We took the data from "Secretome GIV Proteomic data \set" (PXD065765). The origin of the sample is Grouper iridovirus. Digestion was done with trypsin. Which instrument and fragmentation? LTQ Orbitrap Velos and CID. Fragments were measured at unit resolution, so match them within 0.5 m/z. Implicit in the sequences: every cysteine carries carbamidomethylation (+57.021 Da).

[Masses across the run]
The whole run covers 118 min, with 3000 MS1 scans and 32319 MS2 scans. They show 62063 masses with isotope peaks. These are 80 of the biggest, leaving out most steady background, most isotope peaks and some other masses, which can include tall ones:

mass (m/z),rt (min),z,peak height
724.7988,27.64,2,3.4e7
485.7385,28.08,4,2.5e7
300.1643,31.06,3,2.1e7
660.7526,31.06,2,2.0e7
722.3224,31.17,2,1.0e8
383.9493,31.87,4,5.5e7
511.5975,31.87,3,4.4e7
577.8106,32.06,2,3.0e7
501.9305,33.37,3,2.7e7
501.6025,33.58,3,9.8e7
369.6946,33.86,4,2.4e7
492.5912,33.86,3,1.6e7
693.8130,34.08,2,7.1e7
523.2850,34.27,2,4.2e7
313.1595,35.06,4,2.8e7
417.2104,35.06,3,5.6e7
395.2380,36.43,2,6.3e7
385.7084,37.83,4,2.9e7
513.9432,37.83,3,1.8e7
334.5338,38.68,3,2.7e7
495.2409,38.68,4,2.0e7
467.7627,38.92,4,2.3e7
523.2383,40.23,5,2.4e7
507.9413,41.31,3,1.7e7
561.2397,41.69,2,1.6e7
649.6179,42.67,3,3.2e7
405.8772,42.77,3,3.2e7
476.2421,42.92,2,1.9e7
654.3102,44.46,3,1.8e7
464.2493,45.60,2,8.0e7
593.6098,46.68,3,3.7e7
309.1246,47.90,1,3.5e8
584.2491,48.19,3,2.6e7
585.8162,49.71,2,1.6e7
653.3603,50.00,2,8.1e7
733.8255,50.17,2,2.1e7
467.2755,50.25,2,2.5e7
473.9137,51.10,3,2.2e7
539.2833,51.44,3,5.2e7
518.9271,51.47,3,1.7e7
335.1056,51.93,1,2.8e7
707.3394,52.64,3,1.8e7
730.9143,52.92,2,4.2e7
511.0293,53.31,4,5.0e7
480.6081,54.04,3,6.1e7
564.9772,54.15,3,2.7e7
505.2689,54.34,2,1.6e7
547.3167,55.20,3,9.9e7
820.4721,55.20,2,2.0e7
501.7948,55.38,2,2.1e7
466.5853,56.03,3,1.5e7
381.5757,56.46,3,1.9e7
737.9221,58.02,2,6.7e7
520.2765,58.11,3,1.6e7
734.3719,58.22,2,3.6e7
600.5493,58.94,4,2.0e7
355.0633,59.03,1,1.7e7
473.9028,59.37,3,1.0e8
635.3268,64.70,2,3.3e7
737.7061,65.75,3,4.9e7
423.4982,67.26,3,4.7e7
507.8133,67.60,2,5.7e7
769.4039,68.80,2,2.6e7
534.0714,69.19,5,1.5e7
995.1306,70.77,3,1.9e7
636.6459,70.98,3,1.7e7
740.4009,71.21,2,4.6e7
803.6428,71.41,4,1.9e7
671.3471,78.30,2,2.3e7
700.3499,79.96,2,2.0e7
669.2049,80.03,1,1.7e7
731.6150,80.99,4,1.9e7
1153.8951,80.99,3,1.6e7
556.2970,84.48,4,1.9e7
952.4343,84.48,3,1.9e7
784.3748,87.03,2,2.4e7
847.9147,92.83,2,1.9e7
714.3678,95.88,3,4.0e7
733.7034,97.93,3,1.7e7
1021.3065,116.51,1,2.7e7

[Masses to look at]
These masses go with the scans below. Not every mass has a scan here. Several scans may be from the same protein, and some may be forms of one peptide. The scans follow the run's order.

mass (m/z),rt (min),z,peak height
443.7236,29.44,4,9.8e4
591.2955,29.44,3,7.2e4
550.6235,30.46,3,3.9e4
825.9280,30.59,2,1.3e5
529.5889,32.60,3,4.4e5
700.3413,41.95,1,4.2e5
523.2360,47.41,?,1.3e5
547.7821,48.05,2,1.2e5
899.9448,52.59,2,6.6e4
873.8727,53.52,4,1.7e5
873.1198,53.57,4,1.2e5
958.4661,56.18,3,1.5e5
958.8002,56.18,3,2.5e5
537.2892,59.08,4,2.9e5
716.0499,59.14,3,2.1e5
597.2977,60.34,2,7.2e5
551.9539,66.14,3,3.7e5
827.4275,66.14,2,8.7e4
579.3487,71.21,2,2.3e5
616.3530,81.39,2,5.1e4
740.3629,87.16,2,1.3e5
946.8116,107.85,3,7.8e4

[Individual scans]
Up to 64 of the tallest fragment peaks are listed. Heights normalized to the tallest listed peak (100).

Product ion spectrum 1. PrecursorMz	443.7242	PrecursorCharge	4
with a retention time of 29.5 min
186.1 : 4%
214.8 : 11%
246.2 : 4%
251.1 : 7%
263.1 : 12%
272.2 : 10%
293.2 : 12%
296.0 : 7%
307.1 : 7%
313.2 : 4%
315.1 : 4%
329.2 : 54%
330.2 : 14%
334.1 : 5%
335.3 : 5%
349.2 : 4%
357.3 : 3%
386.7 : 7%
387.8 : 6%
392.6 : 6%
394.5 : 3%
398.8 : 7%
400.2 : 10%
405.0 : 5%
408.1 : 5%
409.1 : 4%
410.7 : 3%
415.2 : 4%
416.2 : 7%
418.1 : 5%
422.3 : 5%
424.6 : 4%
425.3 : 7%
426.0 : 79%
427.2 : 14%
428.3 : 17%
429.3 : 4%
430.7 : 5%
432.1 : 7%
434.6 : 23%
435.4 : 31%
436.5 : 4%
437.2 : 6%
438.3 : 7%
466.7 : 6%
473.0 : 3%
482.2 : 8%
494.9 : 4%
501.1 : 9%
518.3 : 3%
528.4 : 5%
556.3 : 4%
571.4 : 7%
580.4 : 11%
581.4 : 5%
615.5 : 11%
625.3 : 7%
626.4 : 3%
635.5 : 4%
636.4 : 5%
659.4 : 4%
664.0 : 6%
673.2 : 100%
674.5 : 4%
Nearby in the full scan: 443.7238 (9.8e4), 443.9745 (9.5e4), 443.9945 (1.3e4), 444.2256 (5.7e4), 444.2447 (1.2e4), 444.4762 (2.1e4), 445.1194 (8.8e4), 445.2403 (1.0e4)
Fragment matches: 272.2 (y2 +PR), 329.2 (y3 +G), 428.3 (y4 +V), 214.8 (y4++), 580.4 (y12++), 186.1 (b2 +GK), 615.5 (b13++), 673.2 (b14++ +D), 501.1 (b16+++ or y10++), 429.3 (y4 isotope)
Ranked matches:
- GKCGPIGTKGDTGDVGPR (firm, 99%)
From: Collagen-like protein (GIV63, Q5GAF3)

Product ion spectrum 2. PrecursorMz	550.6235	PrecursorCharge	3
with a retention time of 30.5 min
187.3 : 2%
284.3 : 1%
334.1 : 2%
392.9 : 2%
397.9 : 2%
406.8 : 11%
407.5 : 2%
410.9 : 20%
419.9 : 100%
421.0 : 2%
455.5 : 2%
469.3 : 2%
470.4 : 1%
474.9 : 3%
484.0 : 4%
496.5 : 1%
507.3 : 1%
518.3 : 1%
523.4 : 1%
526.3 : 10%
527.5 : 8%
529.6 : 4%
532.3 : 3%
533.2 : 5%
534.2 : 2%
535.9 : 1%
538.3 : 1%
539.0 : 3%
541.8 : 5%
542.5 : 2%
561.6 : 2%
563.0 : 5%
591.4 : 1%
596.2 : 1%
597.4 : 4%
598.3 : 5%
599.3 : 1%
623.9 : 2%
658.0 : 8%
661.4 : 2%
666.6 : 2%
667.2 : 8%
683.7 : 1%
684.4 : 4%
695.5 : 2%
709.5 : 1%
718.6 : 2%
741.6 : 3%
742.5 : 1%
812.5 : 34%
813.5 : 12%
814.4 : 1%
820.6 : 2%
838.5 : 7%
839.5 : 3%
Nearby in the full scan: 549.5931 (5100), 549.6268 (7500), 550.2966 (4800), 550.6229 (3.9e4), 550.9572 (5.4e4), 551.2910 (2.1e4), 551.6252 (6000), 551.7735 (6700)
Fragment matches: 526.3 (y6), 597.4 (y7 +A), 684.4 (y8 +S), 838.5 (y10 +PG), 419.9 (y10++), 561.6 (y13++ +PGE), 812.5 (b8), 406.8 (b8++), 455.5 (b9++ +P), 484.0 (b10++ +G), 563.0 (b12++ +SA), 410.9 (y10-H2O++), 474.9 (b10-H2O++), 813.5 (b8 isotope), 839.5 (y10 isotope)
Ranked matches:
- TIKGEPGEPGSAGPAGPK (firm, 99%)
From: Collagen-like protein (GIV63, Q5GAF3)

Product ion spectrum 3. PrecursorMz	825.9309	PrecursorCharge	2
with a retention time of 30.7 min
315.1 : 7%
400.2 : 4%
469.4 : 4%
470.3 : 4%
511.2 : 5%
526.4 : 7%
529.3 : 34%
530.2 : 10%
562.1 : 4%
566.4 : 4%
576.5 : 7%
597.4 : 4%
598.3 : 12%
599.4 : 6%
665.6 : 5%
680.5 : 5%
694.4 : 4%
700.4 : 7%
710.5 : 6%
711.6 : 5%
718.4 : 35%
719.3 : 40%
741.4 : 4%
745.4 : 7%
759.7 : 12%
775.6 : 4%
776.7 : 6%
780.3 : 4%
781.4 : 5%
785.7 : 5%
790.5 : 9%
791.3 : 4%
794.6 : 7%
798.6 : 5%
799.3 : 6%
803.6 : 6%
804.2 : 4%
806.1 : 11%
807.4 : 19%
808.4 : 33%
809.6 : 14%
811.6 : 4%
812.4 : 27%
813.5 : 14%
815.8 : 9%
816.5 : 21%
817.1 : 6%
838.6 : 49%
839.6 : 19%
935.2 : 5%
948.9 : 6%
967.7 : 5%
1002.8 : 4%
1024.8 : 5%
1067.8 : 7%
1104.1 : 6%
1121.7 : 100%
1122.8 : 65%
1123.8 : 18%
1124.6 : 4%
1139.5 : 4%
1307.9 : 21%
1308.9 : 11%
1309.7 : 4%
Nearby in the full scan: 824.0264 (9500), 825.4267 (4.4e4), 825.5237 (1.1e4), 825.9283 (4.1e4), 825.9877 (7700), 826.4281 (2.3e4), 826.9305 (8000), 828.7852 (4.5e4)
Fragment matches: 469.4 (y5), 526.4 (y6 +G), 597.4 (y7 +A), 741.4 (y9 +GS), 838.6 (y10 +P), 967.7 (y11 +E), 1121.7 (y13 +PG), 1307.9 (y15 +GE), 718.4 (y16++ +K), 400.2 (b4), 529.3 (b5 +E), 812.4 (b8 +PGE), 665.6 (b7-H2O), 794.6 (b8-H2O), 598.3 (a6), 816.5 (parent-H2O++), 530.2 (b5 isotope), 813.5 (b8 isotope), 839.6 (y10 isotope), 1122.8 (y13 isotope), 1308.9 (y15 isotope)
Ranked matches:
- TIKGEPGEPGSAGPAGPK selected as M+1 (firm, 99%)
From: Collagen-like protein (GIV63, Q5GAF3)

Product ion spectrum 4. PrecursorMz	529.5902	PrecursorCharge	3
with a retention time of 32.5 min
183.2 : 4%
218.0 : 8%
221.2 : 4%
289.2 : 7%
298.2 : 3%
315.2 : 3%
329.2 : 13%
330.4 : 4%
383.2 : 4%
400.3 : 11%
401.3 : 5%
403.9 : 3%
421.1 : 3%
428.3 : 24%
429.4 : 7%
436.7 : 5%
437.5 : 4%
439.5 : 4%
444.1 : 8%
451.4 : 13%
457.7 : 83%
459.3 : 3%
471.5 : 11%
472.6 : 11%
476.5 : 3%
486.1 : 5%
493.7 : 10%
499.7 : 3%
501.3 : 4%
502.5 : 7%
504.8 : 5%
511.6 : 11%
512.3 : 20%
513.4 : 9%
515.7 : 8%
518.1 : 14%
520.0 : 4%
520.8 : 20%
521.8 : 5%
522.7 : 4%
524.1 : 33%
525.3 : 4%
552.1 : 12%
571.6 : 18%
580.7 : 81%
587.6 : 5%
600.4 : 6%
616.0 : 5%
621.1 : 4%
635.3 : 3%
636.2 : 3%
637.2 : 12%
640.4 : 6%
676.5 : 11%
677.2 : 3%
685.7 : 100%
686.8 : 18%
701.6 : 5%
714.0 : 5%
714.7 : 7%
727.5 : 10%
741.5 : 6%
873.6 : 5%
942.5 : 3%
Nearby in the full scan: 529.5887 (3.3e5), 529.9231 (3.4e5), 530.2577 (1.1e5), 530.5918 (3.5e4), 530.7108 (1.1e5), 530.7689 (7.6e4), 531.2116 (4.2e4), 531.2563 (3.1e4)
Fragment matches: 329.2 (y3 +GPR), 600.4 (y6 +GDV), 501.3 (y10++), 552.1 (y11++ +T), 637.2 (y13++ +IG), 685.7 (y14++ +P), 457.7 (y14+++), 714.0 (y15++ +G), 218.0 (b2 +CG), 315.2 (b3 +P), 525.3 (y5-H2O), 676.5 (y14-H2O++), 428.3 (y4 or b4), 580.7 (y12++ or b12++)
Ranked matches:
- CGPIGTKGDTGDVGPR (firm, 99%)
From: Collagen-like protein (GIV63, Q5GAF3)

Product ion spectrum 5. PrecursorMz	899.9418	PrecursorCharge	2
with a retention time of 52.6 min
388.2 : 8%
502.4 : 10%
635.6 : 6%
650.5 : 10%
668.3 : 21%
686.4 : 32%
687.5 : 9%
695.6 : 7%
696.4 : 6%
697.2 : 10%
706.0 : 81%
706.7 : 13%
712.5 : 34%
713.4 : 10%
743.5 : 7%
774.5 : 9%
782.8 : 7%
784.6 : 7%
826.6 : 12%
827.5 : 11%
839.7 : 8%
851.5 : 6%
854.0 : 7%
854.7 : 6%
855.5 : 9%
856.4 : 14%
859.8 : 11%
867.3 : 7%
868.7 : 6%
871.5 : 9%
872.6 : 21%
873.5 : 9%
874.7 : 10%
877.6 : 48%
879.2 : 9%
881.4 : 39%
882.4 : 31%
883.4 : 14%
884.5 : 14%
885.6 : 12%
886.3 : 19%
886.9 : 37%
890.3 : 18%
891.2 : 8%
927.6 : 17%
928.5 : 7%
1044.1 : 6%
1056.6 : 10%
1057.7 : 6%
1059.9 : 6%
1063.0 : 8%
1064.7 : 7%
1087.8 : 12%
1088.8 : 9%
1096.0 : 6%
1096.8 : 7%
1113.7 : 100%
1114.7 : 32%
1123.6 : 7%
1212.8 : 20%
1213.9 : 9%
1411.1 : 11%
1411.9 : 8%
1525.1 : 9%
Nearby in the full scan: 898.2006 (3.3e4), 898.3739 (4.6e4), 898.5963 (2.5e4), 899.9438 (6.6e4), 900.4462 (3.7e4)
Fragment matches: 388.2 (y3 +IQK), 502.4 (y4 +N), 712.5 (y6 +PL), 826.6 (y7 +N), 927.6 (y8 +T), 1056.6 (y9 +E), 1113.7 (y10 +G), 1212.8 (y11 +V), 706.0 (y13++ +PT), 686.4 (b7), 743.5 (b8 +G), 872.6 (b9 +E), 1087.8 (b11 +TN), 695.6 (y6-NH3), 1096.8 (y10-NH3), 697.2 (y13-H2O++), 668.3 (b7-H2O), 687.5 (b7 isotope), 713.4 (y6 isotope), 873.5 (b9 isotope), 928.5 (y8 isotope), 1057.7 (y9 isotope), 1088.8 (b11 isotope), 1114.7 (y10 isotope), 1213.9 (y11 isotope)
Ranked matches:
- TDGDPTVGETNPLNIQK (firm, 99%)
From: Inter-alpha-trypsin inhibitor heavy chain H4 (ITIH4, Q3T052, Bos taurus), a common contaminant

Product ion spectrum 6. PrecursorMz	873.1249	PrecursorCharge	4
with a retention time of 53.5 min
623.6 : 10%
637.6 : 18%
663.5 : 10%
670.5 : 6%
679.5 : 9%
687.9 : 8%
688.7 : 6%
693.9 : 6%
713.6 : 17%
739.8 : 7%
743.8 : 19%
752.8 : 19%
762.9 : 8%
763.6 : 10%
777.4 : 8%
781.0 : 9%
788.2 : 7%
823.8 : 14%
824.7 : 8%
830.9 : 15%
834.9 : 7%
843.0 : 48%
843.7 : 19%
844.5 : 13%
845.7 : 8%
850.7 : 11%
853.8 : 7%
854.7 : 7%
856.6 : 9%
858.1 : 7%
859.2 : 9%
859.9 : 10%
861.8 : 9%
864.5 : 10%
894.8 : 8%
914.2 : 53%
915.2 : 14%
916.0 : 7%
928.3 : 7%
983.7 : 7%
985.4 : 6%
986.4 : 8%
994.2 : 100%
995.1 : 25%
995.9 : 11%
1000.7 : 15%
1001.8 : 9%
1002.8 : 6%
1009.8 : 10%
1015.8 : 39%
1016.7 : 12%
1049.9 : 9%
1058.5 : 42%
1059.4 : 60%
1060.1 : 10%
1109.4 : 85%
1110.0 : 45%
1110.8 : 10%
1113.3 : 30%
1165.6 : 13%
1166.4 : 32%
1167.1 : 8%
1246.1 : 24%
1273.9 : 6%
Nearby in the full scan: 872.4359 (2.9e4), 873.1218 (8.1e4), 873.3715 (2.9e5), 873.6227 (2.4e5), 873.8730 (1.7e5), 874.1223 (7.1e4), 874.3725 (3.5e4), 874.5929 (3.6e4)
Fragment matches: 713.6 (y12++), 762.9 (y13++ +V), 843.0 (y14++ +C), 914.2 (y16++ +AA), 994.2 (y17++ +C), 1058.5 (y18++ +E), 1109.4 (y19++ +T), 739.8 (y19+++), 1165.6 (y20++ +L), 830.9 (y21+++ +C), 1015.8 (y27+++), 637.6 (b13++), 687.9 (b14++ +T)
Ranked matches:
- GPPGHPGEDGVCLTECAACVDATSEACKDCIR (good, 90%)
From: Collagen-like protein (GIV63, Q5GAF3)

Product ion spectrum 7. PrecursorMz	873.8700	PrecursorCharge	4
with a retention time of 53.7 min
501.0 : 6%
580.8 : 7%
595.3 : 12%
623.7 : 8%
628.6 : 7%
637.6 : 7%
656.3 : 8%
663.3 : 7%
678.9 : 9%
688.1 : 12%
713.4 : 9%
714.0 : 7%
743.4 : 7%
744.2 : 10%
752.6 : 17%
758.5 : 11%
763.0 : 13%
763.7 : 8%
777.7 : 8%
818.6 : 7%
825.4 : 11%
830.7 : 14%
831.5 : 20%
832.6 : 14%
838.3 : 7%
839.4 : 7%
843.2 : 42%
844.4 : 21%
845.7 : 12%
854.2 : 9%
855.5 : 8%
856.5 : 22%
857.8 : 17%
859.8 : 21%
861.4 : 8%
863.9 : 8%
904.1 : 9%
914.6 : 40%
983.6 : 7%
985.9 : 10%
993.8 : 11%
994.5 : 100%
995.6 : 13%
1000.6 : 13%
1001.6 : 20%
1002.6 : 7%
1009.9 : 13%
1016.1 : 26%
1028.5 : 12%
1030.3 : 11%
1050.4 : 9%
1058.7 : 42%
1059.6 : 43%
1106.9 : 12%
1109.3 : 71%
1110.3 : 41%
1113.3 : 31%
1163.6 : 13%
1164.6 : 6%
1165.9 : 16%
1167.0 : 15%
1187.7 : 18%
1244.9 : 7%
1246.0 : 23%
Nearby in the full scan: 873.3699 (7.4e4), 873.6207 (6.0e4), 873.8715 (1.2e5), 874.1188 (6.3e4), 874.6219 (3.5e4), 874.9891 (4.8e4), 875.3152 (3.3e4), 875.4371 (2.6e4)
Fragment matches: 713.4 (y12++), 763.0 (y13++ +V), 843.2 (y14++ +C), 993.8 (y17++ +CAA), 1058.7 (y18++ +E), 1109.3 (y19++ +T), 1165.9 (y20++ +L), 1246.0 (y21++ +C), 863.9 (y22+++ +V), 1000.6 (b11), 580.8 (b12++ +C), 688.1 (b14++ +LT), 752.6 (b15++ +E)
Ranked matches:
- GPPGHPGEDGVCLTECAACVDATSEACKDCIR selected as M+3 (good, 90%)
From: Collagen-like protein (GIV63, Q5GAF3)

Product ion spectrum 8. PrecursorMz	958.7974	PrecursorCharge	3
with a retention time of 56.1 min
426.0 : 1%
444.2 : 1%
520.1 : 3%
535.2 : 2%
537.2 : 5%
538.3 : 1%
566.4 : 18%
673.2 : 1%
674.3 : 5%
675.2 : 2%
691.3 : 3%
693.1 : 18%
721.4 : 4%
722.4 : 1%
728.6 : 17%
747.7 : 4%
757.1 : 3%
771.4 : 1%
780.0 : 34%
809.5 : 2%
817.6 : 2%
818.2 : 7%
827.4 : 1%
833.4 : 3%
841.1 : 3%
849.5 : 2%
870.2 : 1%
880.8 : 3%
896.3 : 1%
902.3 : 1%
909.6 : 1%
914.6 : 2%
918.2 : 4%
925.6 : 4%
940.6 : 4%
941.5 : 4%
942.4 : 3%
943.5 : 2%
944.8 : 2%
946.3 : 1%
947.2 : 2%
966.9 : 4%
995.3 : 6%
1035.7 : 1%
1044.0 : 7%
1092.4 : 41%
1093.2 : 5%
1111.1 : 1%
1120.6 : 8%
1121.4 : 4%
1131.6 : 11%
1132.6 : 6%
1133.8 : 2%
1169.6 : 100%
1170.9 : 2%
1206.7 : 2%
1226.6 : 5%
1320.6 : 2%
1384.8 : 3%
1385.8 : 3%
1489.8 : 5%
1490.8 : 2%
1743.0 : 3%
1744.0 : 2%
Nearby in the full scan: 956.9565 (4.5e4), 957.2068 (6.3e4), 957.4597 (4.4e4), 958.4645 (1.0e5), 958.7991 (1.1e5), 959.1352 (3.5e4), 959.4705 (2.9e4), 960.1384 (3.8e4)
Fragment matches: 535.2 (y5), 721.4 (y7 +GE), 849.5 (y8 +K), 693.1 (y14++), 966.9 (y21++), 1044.0 (y23++ +PG), 1092.4 (y24++ +P), 1169.6 (y26++ +PG), 780.0 (y26+++), 1226.6 (y27++ +N), 818.2 (y27+++), 880.8 (y29+++ +GM), 537.2 (b5), 691.3 (b7 +PG), 1489.8 (b17), 1743.0 (b20 +PGV), 674.3 (b7-NH3), 925.6 (b10-NH3), 728.6 (y15++ or y24+++), 538.3 (b5 isotope), 675.2 (b7-NH3 isotope), 722.4 (y7 isotope), 1490.8 (b17 isotope), 1744.0 (b20 isotope)
Ranked matches:
- FSGMNPGPPGPPGPAGAPGVPGQ[Deamidated]KGETGMAR (good, 90%)
From: Collagen-like protein (GIV63, Q5GAF3)

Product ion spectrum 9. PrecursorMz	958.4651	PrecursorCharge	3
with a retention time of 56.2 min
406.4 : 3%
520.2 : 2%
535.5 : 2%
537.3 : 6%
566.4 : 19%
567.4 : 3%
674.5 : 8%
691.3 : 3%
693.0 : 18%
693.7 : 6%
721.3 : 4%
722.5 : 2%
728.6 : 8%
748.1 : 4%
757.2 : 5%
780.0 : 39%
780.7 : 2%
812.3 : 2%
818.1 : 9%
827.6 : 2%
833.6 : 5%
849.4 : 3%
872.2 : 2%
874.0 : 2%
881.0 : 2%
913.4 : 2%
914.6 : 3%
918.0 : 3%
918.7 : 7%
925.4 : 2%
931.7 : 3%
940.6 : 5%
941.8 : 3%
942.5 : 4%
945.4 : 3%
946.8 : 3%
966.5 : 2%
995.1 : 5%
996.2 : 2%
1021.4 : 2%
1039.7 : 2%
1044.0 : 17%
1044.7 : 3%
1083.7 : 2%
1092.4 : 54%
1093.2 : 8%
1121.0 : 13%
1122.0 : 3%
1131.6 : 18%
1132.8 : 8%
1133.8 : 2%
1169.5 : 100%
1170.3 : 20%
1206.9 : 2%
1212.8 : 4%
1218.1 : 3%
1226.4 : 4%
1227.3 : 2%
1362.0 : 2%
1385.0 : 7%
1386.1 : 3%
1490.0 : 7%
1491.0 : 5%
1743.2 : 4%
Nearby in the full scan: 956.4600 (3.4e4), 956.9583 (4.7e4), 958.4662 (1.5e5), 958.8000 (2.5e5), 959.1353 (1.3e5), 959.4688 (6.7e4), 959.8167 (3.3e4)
Relative to scan 8, the neutral mass is about 1.00 Da lighter. Recurring here: scan 8's y8, y14++, y23++, y24++, y26++, y26+++, y27++ and y27+++.
Fragment matches: 535.5 (y5), 721.3 (y7 +GE), 849.4 (y8 +K), 1131.6 (y11 +PGQ), 566.4 (y11++), 693.0 (y14++ +PGV), 918.0 (y20++), 995.1 (y22++ +GP), 1044.0 (y23++ +P), 1092.4 (y24++ +P), 1121.0 (y25++ +G), 1169.5 (y26++ +P), 780.0 (y26+++), 1226.4 (y27++ +N), 818.1 (y27+++), 537.3 (b5), 691.3 (b7 +PG), 942.5 (b10 +PPG), 872.2 (b20++), 1212.8 (y12-H2O), 674.5 (b7-NH3), 925.4 (b10-NH3), 914.6 (a10), 722.5 (y7 isotope), 1132.8 (y11 isotope)
Ranked matches:
- FSGMNPGPPGPPGPAGAPGVPGQKGETGMAR (firm, 99%)
From: Collagen-like protein (GIV63, Q5GAF3)

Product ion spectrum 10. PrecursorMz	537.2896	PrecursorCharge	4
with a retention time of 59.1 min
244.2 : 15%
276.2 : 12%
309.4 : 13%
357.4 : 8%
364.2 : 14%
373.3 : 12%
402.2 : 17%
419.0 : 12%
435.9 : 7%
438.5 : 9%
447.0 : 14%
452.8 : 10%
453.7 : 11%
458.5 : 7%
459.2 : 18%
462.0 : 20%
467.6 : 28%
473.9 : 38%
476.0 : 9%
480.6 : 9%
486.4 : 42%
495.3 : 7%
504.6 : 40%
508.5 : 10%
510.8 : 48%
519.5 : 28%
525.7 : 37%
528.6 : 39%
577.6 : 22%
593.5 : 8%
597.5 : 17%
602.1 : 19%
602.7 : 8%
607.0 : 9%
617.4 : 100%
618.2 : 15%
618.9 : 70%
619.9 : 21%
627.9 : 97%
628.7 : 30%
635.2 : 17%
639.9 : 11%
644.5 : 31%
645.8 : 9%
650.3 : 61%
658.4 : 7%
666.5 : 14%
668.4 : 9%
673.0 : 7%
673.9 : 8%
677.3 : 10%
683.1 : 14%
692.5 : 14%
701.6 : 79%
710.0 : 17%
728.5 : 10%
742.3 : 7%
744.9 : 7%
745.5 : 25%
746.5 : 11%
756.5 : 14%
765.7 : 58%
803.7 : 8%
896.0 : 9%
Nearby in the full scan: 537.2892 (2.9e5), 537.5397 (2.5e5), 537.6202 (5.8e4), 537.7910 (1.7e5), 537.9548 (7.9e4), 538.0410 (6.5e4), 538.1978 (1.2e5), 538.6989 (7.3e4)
Fragment matches: 244.2 (y2 +PK), 357.4 (y3 +L), 486.4 (y4 +E), 617.4 (y5 +M), 309.4 (y5++), 745.5 (y6 +Q), 650.3 (y17+++), 577.6 (b11++), 627.9 (b12++ +T), 701.6 (b13++ +F), 765.7 (b14++ +Q), 510.8 (b14+++), 495.3 (b5-NH3), 618.9 (b12-H2O++), 597.5 (y10++ or b16+++), 618.2 (y5 isotope), 746.5 (y6 isotope)
Ranked matches:
- VVNKADAVREATFQMELPK (firm, 99%)
From: Inter-alpha-trypsin inhibitor heavy chain H4 (ITIH4, Q3T052, Bos taurus), a common contaminant

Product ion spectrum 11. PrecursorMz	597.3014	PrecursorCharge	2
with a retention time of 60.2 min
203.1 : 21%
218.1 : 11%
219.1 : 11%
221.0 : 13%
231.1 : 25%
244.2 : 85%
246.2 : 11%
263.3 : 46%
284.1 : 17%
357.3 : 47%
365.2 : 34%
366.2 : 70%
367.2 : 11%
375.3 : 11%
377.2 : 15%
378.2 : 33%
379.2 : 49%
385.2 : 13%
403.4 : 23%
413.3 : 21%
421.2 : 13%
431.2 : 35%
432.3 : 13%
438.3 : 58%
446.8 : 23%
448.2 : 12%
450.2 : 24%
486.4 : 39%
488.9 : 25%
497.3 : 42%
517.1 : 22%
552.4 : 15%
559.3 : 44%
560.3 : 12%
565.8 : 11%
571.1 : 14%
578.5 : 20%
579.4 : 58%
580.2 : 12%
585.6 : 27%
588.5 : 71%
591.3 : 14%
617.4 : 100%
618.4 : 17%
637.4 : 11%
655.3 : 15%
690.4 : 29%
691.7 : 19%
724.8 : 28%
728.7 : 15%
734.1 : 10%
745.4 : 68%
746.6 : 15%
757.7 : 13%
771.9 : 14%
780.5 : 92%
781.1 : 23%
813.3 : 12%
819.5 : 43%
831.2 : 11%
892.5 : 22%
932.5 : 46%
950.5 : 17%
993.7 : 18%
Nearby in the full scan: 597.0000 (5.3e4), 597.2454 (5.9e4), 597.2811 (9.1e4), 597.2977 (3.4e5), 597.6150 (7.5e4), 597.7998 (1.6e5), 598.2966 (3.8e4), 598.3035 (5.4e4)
Against scan 10, the neutral mass is about 952.54 Da lighter. The peaks in common include that scan's y2, y3, y4, y5 and y6.
Fragment matches: 244.2 (y2 +PK), 357.3 (y3 +L), 486.4 (y4 +E), 617.4 (y5 +M), 745.4 (y6 +Q), 892.5 (y7 +F), 446.8 (y7++), 497.3 (y8++ +T), 950.5 (b8), 431.2 (b4-H2O), 559.3 (b5-H2O), 690.4 (b6-H2O), 932.5 (b8-H2O), 421.2 (a4), 588.5 (parent-H2O++), 432.3 (b4-H2O isotope), 618.4 (y5 isotope), 746.6 (y6 isotope)
Ranked matches:
- EATFQMELPK (firm, 99%)
From: Inter-alpha-trypsin inhibitor heavy chain H4 (ITIH4, Q3T052, Bos taurus), a common contaminant

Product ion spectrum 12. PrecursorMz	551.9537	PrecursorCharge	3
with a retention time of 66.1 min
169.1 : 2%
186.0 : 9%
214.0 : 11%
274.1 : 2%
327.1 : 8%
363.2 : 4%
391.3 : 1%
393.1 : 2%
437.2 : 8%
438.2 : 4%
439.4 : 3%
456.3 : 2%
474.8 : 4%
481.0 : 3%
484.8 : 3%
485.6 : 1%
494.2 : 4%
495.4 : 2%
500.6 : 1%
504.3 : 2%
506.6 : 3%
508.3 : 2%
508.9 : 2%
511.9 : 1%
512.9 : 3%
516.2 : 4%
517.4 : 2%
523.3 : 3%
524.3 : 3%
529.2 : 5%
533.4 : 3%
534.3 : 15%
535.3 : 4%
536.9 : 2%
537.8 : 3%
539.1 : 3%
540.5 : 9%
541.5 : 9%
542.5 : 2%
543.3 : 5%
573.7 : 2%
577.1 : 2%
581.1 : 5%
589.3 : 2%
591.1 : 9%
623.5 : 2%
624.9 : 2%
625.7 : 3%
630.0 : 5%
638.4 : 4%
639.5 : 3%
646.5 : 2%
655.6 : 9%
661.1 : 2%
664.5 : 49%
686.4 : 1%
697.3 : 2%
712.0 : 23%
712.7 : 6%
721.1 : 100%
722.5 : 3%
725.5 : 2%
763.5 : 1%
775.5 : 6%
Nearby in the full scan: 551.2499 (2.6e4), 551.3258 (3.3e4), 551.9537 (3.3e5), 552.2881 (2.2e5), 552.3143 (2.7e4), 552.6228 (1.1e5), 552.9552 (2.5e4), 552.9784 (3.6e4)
Fragment matches: 494.2 (y4), 638.4 (y6 +GS), 484.8 (y9++ +DKS), 541.5 (y10++ +I), 591.1 (y11++ +V), 664.5 (y12++ +F), 721.1 (y13++ +I), 214.0 (b2 +NV), 327.1 (b3 +I), 508.9 (b9++), 646.5 (b12++ +GSM), 186.0 (a2), 655.6 (y12-H2O++ or y12-NH3++), 712.0 (b13++ or y13-H2O++)
Ranked matches:
- NVIFVIDKSGSMMGR (firm, 99%)
From: Inter-alpha-trypsin inhibitor heavy chain H4 (ITIH4, Q3T052, Bos taurus), a common contaminant

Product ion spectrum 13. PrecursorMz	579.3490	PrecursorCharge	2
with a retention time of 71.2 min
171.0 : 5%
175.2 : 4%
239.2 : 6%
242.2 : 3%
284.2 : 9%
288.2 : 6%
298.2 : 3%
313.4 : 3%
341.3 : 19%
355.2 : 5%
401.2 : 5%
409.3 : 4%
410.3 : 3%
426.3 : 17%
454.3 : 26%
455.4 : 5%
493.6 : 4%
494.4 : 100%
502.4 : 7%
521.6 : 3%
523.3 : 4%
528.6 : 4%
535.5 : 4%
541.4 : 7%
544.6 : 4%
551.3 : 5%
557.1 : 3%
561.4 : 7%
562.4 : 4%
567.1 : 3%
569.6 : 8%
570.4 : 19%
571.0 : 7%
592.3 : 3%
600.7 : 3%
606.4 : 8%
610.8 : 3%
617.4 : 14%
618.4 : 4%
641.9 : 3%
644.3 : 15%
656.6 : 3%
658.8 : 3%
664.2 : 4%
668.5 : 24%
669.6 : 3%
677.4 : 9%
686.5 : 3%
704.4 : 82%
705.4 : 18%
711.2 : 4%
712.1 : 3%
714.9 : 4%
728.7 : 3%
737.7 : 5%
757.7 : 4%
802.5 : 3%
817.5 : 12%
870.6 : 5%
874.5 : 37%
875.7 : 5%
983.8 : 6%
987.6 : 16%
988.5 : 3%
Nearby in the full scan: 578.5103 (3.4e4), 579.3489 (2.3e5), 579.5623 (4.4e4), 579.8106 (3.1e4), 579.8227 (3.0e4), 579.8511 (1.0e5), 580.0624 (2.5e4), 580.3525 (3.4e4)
Fragment matches: no ion series assigned
Ranked matches: no confident match

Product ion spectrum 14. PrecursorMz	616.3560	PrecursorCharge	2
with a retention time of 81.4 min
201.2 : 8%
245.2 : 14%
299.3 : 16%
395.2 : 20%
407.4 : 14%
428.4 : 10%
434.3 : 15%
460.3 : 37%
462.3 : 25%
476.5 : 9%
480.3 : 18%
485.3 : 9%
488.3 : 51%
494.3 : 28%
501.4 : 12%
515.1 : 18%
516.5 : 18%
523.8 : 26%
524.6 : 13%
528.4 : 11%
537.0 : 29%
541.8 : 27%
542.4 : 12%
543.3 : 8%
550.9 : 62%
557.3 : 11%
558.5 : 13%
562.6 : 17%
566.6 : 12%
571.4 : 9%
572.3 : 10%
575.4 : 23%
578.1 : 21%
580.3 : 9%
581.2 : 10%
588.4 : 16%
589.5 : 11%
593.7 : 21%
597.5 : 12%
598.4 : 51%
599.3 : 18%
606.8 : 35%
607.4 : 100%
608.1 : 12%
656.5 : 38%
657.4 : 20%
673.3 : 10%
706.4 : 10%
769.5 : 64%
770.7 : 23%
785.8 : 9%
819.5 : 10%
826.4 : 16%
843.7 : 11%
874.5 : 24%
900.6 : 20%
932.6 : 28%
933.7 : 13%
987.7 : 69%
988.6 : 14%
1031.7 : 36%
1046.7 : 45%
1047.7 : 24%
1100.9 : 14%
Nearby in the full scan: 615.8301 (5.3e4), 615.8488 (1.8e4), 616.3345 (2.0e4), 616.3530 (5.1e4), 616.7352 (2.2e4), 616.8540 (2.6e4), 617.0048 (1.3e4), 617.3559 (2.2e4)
Fragment matches: 245.2 (y2 +LL), 528.4 (y5 +GLL), 900.6 (y8 +DKE), 1031.7 (y9 +M), 516.5 (y9++), 201.2 (b2 +VT), 575.4 (b5 +MDK), 874.5 (b8 +EGL), 987.7 (b9 +L), 550.9 (b10++ +L), 557.3 (b5-H2O), 607.4 (parent-H2O++), 988.6 (b9 isotope)
Ranked matches:
- VTMDKEGLLLL (firm, 99%)
From: Inter-alpha-trypsin inhibitor heavy chain H4 (ITIH4, Q3T052, Bos taurus), a common contaminant

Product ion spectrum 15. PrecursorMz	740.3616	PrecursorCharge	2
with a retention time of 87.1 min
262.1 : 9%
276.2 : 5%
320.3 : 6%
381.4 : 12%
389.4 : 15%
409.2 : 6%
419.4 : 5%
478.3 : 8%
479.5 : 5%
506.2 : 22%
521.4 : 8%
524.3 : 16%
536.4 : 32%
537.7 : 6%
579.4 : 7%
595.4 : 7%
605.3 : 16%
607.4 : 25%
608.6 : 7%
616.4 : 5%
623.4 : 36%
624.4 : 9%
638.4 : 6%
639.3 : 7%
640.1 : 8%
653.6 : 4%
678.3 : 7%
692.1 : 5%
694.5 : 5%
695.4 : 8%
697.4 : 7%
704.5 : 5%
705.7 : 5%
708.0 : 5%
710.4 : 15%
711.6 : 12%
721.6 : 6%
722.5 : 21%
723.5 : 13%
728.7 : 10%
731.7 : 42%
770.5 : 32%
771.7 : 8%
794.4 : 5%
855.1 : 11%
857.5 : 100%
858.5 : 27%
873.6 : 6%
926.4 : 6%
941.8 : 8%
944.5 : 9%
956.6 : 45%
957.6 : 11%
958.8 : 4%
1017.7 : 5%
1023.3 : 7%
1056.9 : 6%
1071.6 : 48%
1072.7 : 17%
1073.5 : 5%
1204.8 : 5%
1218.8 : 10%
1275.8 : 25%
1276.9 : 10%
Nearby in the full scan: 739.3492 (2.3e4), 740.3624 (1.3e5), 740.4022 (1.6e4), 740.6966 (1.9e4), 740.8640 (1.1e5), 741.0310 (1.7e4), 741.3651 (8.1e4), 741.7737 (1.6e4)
Fragment matches: 276.2 (y2 +EK), 389.4 (y3 +L), 536.4 (y4 +F), 607.4 (y5 +A), 770.5 (y6 +Y), 857.5 (y7 +S), 956.6 (y8 +V), 1071.6 (y9 +D), 1218.8 (y10 +F), 1275.8 (y11 +G), 638.4 (y11++), 262.1 (b3 +GFG), 409.2 (b4 +F), 524.3 (b5 +D), 623.4 (b6 +V), 710.4 (b7 +S), 944.5 (b9 +YA), 1204.8 (b11 +FL), 506.2 (b5-H2O), 605.3 (b6-H2O), 926.4 (b9-H2O), 381.4 (a4), 595.4 (a6), 731.7 (parent-H2O++), 624.4 (b6 isotope), 771.7 (y6 isotope), 858.5 (y7 isotope), 957.6 (y8 isotope), 1072.7 (y9 isotope), 1276.9 (y11 isotope)
Ranked matches:
- GFGFDVSYAFLEK (firm, 99%)
From: Inter-alpha-trypsin inhibitor heavy chain H4 (ITIH4, Q3T052, Bos taurus), a common contaminant

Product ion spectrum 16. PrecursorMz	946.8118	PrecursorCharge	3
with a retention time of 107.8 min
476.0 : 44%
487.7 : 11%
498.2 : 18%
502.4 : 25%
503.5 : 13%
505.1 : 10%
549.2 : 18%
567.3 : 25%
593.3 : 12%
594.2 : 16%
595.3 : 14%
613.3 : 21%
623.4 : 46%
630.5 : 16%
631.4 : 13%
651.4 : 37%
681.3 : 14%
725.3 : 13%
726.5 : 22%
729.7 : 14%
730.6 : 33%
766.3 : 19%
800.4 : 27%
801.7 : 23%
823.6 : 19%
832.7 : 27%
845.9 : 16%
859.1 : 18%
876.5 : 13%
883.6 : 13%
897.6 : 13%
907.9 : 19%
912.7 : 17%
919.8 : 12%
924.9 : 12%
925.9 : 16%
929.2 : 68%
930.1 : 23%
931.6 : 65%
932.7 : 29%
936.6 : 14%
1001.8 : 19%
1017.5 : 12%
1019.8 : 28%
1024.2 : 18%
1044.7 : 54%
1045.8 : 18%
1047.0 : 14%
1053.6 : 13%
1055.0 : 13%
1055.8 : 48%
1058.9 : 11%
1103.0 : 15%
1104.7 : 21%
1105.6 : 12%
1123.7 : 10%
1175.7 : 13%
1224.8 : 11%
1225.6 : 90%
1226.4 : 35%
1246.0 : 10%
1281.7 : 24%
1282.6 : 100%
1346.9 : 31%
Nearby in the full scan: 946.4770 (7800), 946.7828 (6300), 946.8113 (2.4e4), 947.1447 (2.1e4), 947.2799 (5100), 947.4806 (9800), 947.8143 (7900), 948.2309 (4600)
Fragment matches: 502.4 (y4), 630.5 (y5 +Q), 800.4 (y7 +AV), 931.6 (y8 +M), 1044.7 (y9 +L), 1175.7 (y10 +M), 593.3 (b6), 897.6 (b18++), 1019.8 (b20++ +LM), 1055.0 (b21++ +A), 1104.7 (b22++ +V), 1281.7 (b25++ +QLL), 1017.5 (b11-NH3), 729.7 (y6 or y13-H2O++), 932.7 (y8 isotope), 1045.8 (y9 isotope)
Ranked matches:
- SYATGIQAQGGTNINDAMLMAVQLLEK selected as M+1 (speculative, 25%)
- SYATGIQAQGGTN[Deamidated]INDAMLMAVQLLEK (speculative, 20%)
- SYATGIQAQGGTNIN[Deamidated]DAMLMAVQLLEK (speculative, 15%)
- SYATGIQ[Deamidated]AQGGTNINDAMLMAVQLLEK (speculative, 15%)
From: Inter-alpha-trypsin inhibitor heavy chain H4 (ITIH4, Q3T052, Bos taurus), a common contaminant, if the peptide is right

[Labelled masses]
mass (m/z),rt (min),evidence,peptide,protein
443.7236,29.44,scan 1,GKCGPIGTKGDTGDVGPR,GIV63
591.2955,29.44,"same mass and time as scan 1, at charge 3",GKCGPIGTKGDTGDVGPR,GIV63
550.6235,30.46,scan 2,TIKGEPGEPGSAGPAGPK,GIV63
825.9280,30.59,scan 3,TIKGEPGEPGSAGPAGPK selected as M+1,GIV63
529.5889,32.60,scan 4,CGPIGTKGDTGDVGPR,GIV63
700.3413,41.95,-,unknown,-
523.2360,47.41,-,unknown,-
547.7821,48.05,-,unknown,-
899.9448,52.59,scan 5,TDGDPTVGETNPLNIQK,"ITIH4 of Bos taurus, a contaminant"
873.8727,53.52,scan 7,GPPGHPGEDGVCLTECAACVDATSEACKDCIR selected as M+3,GIV63
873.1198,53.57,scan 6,GPPGHPGEDGVCLTECAACVDATSEACKDCIR,GIV63
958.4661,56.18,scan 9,FSGMNPGPPGPPGPAGAPGVPGQKGETGMAR,GIV63
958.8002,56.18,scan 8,FSGMNPGPPGPPGPAGAPGVPGQ[Deamidated]KGETGMAR,GIV63
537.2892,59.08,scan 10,VVNKADAVREATFQMELPK,"ITIH4 of Bos taurus, a contaminant"
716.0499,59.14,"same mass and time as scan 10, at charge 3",VVNKADAVREATFQMELPK,"ITIH4 of Bos taurus, a contaminant"
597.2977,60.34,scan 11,EATFQMELPK,"ITIH4 of Bos taurus, a contaminant"
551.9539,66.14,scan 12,NVIFVIDKSGSMMGR,"ITIH4 of Bos taurus, a contaminant"
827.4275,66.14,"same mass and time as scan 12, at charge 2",NVIFVIDKSGSMMGR,"ITIH4 of Bos taurus, a contaminant"
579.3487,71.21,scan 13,unknown,-
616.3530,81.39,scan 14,VTMDKEGLLLL,"ITIH4 of Bos taurus, a contaminant"
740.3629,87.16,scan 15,GFGFDVSYAFLEK,"ITIH4 of Bos taurus, a contaminant"
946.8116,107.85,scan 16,SYATGIQAQGGTNINDAMLMAVQLLEK selected as M+1 (only a guess),"ITIH4 of Bos taurus, a contaminant, if the peptide is right"

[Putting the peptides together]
- Scans 1, 2, 3, 4, 6, 7, 8 and 9: 5 peptides of Collagen-like protein (GIV63, Q5GAF3). These scans cover residues 224-241, 273-321 and 331-362 of its 367 residues.
- Scans 5, 10, 11, 12, 14 and 15: 6 peptides of Inter-alpha-trypsin inhibitor heavy chain H4 (ITIH4, Q3T052, Bos taurus), a common contaminant. These scans cover residues 58-76, 275-289, 385-401, 417-429 and 813-823 of its 916 residues. Scan 16 may belong here too.